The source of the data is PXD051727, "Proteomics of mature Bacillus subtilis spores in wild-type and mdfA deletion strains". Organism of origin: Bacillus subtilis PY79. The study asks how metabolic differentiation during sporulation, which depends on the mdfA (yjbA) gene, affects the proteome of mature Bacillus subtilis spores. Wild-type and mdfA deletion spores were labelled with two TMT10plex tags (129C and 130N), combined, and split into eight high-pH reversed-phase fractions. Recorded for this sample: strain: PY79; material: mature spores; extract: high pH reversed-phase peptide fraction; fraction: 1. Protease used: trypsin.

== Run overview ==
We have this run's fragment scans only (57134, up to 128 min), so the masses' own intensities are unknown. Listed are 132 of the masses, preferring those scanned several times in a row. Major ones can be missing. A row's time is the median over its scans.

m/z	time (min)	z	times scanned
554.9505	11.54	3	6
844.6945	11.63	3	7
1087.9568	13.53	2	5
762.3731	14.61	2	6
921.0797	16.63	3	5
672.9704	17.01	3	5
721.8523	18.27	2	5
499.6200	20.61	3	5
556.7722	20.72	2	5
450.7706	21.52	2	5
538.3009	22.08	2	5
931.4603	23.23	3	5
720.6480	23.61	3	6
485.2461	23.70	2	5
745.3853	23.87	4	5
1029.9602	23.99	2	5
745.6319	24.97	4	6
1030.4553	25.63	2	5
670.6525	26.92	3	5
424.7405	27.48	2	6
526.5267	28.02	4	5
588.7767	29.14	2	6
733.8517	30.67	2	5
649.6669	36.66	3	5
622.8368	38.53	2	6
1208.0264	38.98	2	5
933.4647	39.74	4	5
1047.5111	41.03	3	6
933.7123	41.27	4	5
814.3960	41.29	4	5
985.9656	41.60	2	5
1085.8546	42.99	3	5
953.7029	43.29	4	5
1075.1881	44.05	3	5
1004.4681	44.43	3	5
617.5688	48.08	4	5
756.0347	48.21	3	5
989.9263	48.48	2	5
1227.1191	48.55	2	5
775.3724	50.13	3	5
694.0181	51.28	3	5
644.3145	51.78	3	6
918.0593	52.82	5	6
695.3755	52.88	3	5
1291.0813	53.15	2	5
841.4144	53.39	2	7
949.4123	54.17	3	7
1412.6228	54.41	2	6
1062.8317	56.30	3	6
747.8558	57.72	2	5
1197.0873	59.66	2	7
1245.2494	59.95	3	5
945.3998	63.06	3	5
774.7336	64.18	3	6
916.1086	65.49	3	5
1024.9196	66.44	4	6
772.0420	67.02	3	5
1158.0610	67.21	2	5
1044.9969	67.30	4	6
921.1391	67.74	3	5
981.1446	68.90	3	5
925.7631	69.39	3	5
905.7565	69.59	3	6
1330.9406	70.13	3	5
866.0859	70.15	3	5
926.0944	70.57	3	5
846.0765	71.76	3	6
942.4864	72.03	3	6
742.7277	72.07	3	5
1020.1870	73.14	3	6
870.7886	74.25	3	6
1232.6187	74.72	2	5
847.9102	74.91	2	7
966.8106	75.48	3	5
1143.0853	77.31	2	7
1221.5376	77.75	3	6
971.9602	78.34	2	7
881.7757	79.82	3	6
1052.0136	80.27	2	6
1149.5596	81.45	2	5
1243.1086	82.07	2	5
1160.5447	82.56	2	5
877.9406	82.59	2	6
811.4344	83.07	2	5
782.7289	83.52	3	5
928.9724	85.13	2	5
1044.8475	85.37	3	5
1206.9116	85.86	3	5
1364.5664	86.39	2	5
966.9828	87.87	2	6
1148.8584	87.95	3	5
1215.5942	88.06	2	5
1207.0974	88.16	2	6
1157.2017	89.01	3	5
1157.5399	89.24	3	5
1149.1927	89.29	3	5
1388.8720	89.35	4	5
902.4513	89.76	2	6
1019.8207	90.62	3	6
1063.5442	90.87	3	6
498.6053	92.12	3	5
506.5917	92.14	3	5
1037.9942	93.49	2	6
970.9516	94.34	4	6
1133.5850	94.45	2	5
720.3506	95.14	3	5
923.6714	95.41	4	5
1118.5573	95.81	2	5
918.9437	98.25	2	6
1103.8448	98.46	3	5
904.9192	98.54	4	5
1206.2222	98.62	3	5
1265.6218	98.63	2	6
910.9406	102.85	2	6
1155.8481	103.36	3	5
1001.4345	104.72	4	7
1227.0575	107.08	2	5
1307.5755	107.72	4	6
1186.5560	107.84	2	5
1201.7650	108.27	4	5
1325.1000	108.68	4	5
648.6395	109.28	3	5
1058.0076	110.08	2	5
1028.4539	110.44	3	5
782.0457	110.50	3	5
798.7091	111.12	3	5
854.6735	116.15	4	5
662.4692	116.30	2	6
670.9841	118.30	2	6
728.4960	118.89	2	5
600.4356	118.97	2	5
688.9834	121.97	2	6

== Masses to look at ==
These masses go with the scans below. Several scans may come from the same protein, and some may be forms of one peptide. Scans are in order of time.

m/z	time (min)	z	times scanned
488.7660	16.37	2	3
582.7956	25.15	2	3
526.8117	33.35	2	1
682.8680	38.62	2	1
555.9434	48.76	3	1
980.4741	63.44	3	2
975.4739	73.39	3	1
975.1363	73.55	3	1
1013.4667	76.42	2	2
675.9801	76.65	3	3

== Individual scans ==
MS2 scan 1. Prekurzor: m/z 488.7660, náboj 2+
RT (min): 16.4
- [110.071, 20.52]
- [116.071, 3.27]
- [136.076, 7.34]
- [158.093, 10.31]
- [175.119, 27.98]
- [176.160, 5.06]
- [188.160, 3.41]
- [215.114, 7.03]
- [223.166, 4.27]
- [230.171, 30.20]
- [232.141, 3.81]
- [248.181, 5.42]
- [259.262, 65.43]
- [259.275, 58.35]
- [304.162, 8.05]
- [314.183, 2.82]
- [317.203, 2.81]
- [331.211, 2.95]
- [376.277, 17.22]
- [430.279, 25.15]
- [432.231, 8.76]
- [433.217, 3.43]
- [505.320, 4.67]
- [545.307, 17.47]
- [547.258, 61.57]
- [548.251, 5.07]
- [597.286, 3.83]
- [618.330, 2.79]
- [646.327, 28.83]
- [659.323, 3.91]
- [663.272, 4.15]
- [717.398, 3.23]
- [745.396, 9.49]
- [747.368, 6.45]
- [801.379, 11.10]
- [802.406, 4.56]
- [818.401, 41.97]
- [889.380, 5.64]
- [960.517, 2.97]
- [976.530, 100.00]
Top candidate: (+229.16)-SDDVVGR [confident]
Peak assignments: 158.09 y1-NH3 | 175.12 y1 | 215.11 y2-NH3 | 230.17 cleaved tag | 232.14 y2 | 314.18 y3-NH3 | 317.20 b1 | 331.21 y3 | 430.28 y4 | 432.23 b2 | 545.31 y5 | 547.26 b3 | 618.33 a4 | 646.33 b4 | 717.40 a5 | 745.40 b5 | 976.53 parent

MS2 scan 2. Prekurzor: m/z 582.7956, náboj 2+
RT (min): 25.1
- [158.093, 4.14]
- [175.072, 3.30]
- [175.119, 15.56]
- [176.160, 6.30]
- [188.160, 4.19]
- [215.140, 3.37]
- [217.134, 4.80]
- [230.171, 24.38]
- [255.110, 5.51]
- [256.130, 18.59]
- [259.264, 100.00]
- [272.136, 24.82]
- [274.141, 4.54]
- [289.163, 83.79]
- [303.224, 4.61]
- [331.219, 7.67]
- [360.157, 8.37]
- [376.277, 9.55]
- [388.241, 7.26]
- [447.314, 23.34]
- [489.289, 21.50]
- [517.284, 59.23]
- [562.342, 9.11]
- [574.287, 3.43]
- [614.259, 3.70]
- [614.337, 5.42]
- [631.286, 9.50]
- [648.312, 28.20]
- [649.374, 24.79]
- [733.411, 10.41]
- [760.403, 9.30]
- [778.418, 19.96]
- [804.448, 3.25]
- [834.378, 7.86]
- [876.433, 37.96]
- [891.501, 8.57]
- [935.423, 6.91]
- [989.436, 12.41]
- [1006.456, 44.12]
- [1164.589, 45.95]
Top candidate: (+229.16)-TGEPFDNR [confident]
Peak assignments: 158.09 y1-NH3 | 175.12 y1 | 230.17 cleaved tag | 272.14 y2-NH3 | 289.16 y2 | 303.22 a1 | 331.22 b1 | 360.16 int. PFD | 388.24 b2 | 489.29 a3 | 517.28 b3 | 574.29 parent-NH3²⁺ | 614.34 b4 | 631.29 y5-NH3 | 648.31 y5 | 834.38 y7 | 876.43 b6 | 1164.59 parent

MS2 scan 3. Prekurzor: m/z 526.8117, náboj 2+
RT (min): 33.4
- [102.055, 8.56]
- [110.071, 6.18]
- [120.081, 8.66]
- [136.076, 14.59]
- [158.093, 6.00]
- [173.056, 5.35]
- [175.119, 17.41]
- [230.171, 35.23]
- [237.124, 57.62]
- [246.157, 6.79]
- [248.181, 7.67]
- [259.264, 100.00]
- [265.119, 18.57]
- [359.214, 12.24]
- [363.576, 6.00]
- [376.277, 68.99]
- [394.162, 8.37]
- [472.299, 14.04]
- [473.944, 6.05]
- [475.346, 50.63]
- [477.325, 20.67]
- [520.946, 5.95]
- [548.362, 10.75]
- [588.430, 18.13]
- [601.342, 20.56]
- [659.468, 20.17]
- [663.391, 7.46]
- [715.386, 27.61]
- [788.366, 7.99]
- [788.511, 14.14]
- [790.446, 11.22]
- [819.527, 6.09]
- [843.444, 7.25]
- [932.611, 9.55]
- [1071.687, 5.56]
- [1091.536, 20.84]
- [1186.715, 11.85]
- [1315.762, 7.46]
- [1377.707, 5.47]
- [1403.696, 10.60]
Top candidate: TYEAIVK(+229.16) [confident]
Peak assignments: 102.06 imm E | 136.08 imm Y | 230.17 cleaved tag | 237.12 a2 | 265.12 b2 | 376.28 y1 | 394.16 b3 | 475.35 y2 | 588.43 y3 | 659.47 y4 | 788.51 y5

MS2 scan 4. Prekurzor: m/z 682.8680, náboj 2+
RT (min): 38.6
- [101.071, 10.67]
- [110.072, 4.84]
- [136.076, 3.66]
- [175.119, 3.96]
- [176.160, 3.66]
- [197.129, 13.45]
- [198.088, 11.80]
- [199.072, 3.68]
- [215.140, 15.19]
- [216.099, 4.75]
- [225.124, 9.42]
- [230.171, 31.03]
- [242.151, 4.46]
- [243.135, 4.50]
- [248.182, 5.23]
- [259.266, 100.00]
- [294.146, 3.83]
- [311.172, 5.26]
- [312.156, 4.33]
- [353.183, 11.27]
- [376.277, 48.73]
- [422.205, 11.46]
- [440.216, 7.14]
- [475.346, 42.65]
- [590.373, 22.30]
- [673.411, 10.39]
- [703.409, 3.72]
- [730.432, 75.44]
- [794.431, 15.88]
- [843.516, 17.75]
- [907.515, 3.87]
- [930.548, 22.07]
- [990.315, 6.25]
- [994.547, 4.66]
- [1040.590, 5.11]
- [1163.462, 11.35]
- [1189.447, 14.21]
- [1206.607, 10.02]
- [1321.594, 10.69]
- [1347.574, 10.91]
Top candidate: ELQSLGM(+15.99)DVK(+229.16) [confident]
Peak assignments: 101.07 imm Q | 215.14 a2 | 225.12 b2-H2O | 230.17 cleaved tag | 243.14 b2 | 353.18 b3-H2O | 376.28 y1 | 440.22 b4-H2O | 475.35 y2 | 590.37 y3 | 673.41 y4-CH4SO | 730.43 y5-CH4SO | 794.43 y5 | 843.52 y6-CH4SO | 907.52 y6 | 930.55 y7-CH4SO | 994.55 y7

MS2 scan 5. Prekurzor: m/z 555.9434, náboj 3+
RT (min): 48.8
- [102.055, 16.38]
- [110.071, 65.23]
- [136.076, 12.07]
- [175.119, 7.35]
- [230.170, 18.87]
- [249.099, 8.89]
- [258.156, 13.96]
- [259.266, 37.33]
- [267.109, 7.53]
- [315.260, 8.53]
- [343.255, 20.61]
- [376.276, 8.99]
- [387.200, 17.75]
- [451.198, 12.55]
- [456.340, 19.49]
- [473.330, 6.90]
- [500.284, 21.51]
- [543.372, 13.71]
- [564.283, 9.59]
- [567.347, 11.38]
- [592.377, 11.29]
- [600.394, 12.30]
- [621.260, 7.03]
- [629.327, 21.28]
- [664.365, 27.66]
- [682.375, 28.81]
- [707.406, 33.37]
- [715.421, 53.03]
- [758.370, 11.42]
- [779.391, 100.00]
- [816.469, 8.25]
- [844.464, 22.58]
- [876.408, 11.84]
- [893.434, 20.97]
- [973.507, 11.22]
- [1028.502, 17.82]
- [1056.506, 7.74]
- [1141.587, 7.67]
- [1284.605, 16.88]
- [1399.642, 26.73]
Top candidate: (+229.16)-ILSGDEEEIEM(+15.99)R [confident]
Peak assignments: 102.06 imm E | 175.12 y1 | 230.17 cleaved tag | 258.16 y2-CH4SO | 315.26 a1 | 343.26 b1 | 387.20 y3-CH4SO | 451.20 y3 | 456.34 b2 | 500.28 y4-CH4SO | 543.37 b3 | 564.28 y4 | 600.39 b4 | 629.33 y5-CH4SO | 715.42 b5 | 758.37 y6-CH4SO | 816.47 a6 | 844.46 b6 | 973.51 b7

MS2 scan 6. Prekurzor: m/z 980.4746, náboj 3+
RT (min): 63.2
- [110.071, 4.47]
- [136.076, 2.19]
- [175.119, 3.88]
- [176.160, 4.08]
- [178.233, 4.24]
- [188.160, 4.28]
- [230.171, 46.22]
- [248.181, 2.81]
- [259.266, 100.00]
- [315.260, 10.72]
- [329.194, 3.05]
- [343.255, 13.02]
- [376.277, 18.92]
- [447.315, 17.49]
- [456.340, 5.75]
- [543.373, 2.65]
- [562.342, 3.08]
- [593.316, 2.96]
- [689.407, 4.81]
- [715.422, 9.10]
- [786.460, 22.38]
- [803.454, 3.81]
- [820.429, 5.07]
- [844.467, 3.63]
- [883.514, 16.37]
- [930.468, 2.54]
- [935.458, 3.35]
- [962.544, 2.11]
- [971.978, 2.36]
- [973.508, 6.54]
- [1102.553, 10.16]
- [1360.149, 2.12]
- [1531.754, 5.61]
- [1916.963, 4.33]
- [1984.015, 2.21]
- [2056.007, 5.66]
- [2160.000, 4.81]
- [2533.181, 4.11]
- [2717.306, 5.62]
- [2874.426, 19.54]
Against scan 5, this peptide measures about 1273.59 Da heavier. Recurring here: scan 5's b1, b2, b3, b5, b6 and b7.
Top candidate: (+229.16)-ILSGDEEEIEM(+15.99)RDLEDEEDAK(+229.16) [confident]
Peak assignments: 230.17 cleaved tag | 315.26 a1 | 343.26 b1 | 376.28 y1 | 447.32 y2 | 456.34 b2 | 543.37 b3 | 562.34 y3 | 715.42 b5 | 820.43 y5 | 844.47 b6 | 935.46 y6 | 973.51 b7 | 1102.55 b8 | 1531.75 y11-CH4SO | 2056.01 b16-CH4SO | 2533.18 y20-CH4SO

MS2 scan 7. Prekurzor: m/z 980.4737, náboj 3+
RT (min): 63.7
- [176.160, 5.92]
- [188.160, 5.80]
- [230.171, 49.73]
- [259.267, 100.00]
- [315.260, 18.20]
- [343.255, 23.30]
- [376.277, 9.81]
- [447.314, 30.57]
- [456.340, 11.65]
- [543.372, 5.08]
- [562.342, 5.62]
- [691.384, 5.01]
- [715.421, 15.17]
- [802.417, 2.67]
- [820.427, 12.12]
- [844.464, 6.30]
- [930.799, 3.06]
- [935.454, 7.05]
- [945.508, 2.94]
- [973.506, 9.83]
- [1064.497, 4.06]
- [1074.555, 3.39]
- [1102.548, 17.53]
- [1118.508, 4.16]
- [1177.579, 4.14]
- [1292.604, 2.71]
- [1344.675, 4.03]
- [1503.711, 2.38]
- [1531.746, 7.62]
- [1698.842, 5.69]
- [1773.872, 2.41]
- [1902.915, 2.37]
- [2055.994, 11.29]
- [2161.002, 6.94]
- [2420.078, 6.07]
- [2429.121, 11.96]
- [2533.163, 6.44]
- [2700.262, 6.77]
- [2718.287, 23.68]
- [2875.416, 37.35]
Same precursor as scan 6. Shared peaks include that scan's b6, b7, b8, y1, y2, y3, y5 and y6.
Top candidate: (+229.16)-ILSGDEEEIEM(+15.99)RDLEDEEDAK(+229.16) [confident]
Peak assignments: 230.17 cleaved tag | 315.26 a1 | 343.26 b1 | 376.28 y1 | 447.31 y2 | 456.34 b2 | 543.37 b3 | 562.34 y3 | 691.38 y4 | 715.42 b5 | 802.42 y5-H2O | 820.43 y5 | 844.46 b6 | 935.45 y6 | 945.51 a7 | 973.51 b7 | 1064.50 y7 | 1074.56 a8 | 1102.55 b8 | 1177.58 y8 | 1292.60 y9 | 1344.68 b10 | 1531.75 y11-CH4SO | 1698.84 b13-CH4SO | 1773.87 y13-CH4SO | 1902.92 y14-CH4SO | 2055.99 b16-CH4SO | 2161.00 y16-CH4SO | 2420.08 y19-CH4SO | 2429.12 b19-CH4SO | 2533.16 y20-CH4SO

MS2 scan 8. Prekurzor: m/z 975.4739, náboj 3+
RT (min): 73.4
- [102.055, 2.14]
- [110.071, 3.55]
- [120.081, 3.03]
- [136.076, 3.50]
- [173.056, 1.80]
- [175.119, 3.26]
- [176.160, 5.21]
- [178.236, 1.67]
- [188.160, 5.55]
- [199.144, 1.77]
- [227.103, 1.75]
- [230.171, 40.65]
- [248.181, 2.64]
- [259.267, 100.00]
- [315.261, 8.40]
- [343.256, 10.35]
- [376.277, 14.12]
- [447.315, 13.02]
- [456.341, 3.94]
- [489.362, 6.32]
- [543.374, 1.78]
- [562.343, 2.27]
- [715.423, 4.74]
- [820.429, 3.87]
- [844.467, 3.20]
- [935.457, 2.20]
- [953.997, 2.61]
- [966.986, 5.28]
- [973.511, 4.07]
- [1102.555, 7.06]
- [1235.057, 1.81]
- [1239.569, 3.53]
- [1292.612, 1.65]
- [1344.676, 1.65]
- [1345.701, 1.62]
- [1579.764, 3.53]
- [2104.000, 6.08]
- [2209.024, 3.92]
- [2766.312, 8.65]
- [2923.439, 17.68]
Top candidate: (+229.16)-ILSGDEEEIEMRDLEDEEDAK(+229.16) as its M+1 isotope [confident]
Peak assignments: 102.06 imm E | 230.17 cleaved tag | 315.26 a1 | 343.26 b1 | 376.28 y1 | 447.32 y2 | 456.34 b2 | 543.37 b3 | 562.34 y3 | 715.42 b5 | 820.43 y5 | 844.47 b6 | 935.46 y6 | 973.51 b7 | 1102.56 b8 | 1292.61 y9 | 1344.68 b10 | 1579.76 y11 | 2104.00 b16 | 2209.02 y16 | 2923.44 parent

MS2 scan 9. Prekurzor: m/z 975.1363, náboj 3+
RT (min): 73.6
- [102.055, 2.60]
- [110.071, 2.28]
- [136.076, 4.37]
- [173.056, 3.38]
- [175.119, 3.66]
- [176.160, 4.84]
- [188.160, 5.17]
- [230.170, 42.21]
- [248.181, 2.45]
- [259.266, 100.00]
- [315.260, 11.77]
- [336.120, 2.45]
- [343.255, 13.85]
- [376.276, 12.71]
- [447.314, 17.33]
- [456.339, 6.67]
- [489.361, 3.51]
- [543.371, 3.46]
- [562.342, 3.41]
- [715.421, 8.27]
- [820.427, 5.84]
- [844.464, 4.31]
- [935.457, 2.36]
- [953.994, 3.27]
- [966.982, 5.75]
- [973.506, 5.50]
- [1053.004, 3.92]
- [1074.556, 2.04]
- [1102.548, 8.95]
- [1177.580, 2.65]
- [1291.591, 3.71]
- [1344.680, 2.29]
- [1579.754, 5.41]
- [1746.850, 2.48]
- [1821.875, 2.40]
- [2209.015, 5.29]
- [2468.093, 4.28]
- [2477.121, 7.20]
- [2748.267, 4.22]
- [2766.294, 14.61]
Relative to scan 7, the neutral mass is about 16.01 Da lighter. The peaks in common include scan 7's b8, b10, y1, y2, y3, y5, y6 and y8.
Top candidate: (+229.16)-ILSGDEEEIEMRDLEDEEDAK(+229.16) [fairly confident]
Peak assignments: 102.06 imm E | 230.17 cleaved tag | 315.26 a1 | 343.26 b1 | 376.28 y1 | 447.31 y2 | 456.34 b2 | 543.37 b3 | 562.34 y3 | 715.42 b5 | 820.43 y5 | 844.46 b6 | 935.46 y6 | 973.51 b7 | 1074.56 a8 | 1102.55 b8 | 1177.58 y8 | 1344.68 b10 | 1579.75 y11 | 1746.85 b13 | 1821.88 y13 | 2209.02 y16 | 2468.09 y19 | 2477.12 b19

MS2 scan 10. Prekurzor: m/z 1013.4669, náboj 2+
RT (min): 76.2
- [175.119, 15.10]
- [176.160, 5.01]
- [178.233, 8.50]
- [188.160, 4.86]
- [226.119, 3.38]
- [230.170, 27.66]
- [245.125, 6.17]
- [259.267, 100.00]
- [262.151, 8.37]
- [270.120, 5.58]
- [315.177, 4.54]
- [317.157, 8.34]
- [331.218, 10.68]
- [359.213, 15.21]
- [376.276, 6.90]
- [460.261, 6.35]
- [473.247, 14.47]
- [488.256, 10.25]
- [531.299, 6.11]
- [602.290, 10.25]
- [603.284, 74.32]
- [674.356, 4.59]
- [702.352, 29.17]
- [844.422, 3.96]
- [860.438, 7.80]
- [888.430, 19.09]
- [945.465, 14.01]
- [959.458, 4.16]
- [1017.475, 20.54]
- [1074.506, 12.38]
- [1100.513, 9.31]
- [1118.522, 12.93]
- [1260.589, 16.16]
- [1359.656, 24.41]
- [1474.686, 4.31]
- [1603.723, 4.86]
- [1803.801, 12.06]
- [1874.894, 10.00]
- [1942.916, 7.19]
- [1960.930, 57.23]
Top candidate: (+229.16)-EEDVWETLEEAGM(+15.99)SR [confident]
Peak assignments: 175.12 y1 | 230.17 cleaved tag | 245.13 y2-NH3 | 262.15 y2 | 331.22 a1 | 359.21 b1 | 460.26 a2 | 473.25 y5-CH4SO | 488.26 b2 | 602.29 y6-CH4SO | 603.28 b3 | 674.36 a4 | 702.35 b4 | 844.42 y8-CH4SO | 860.44 a5 | 888.43 b5 | 945.47 y9-CH4SO | 1017.48 b6 | 1074.51 y10-CH4SO | 1100.51 b7-H2O | 1118.52 b7 | 1260.59 y11-CH4SO | 1359.66 y12-CH4SO | 1474.69 y13-CH4SO | 1603.72 y14-CH4SO

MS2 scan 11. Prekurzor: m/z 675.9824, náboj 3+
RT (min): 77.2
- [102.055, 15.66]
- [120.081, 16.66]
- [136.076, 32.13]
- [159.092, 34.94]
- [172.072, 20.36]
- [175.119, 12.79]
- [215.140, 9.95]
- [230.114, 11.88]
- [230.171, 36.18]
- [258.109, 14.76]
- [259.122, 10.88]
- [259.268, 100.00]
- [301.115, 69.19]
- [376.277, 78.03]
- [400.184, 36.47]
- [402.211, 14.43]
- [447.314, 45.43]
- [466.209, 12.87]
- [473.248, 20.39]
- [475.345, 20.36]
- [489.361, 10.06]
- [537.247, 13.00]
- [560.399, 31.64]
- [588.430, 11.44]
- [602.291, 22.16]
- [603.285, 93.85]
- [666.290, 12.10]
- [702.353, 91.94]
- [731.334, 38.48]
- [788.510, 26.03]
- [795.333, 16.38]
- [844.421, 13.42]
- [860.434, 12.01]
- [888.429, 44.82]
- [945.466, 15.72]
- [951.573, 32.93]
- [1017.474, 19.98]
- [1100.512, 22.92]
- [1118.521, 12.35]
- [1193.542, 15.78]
Same neutral mass as scan 10, at another charge. The peaks in common include that scan's b3, b4, b5, b6, b7 and y1.
Top candidate: (+229.16)-EEDVWETLEEAGM(+15.99)SR [confident]
Peak assignments: 102.06 imm E | 159.09 imm W | 175.12 y1 | 230.17 cleaved tag | 258.11 int. EAG | 402.21 y4-CH4SO | 466.21 y4 | 473.25 y5-CH4SO | 537.25 y5 | 602.29 y6-CH4SO | 603.29 b3 | 666.29 y6 | 702.35 b4 | 731.33 y7-CH4SO | 795.33 y7 | 844.42 y8-CH4SO | 860.43 a5 | 888.43 b5 | 945.47 y9-CH4SO | 1017.47 b6 | 1100.51 b7-H2O | 1118.52 b7

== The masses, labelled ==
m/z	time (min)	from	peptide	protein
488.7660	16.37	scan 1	(+229.16)-SDDVVGR	rpoB
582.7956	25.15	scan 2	(+229.16)-TGEPFDNR	rpoB
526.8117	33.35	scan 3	TYEAIVK(+229.16)	rpoB
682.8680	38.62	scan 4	ELQSLGM(+15.99)DVK(+229.16)	rpoB
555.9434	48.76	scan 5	(+229.16)-ILSGDEEEIEM(+15.99)R	rpoB
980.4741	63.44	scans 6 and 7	(+229.16)-ILSGDEEEIEM(+15.99)RDLEDEEDAK(+229.16)	rpoB
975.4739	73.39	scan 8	(+229.16)-ILSGDEEEIEMRDLEDEEDAK(+229.16) as its M+1 isotope	rpoB
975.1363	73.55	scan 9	(+229.16)-ILSGDEEEIEMRDLEDEEDAK(+229.16)	rpoB
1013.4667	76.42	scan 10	(+229.16)-EEDVWETLEEAGM(+15.99)SR	rpoB
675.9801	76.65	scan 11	(+229.16)-EEDVWETLEEAGM(+15.99)SR	rpoB

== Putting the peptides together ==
- Scans 1, 2, 3, 4, 5, 6, 7, 8, 9, 10 and 11: 7 peptides of DNA-directed RNA polymerase subunit beta (rpoB, P37870). These scans cover residues 997-1011, 1022-1029, 1100-1106, 1109-1115 and 1134-1164 of its 1193 residues.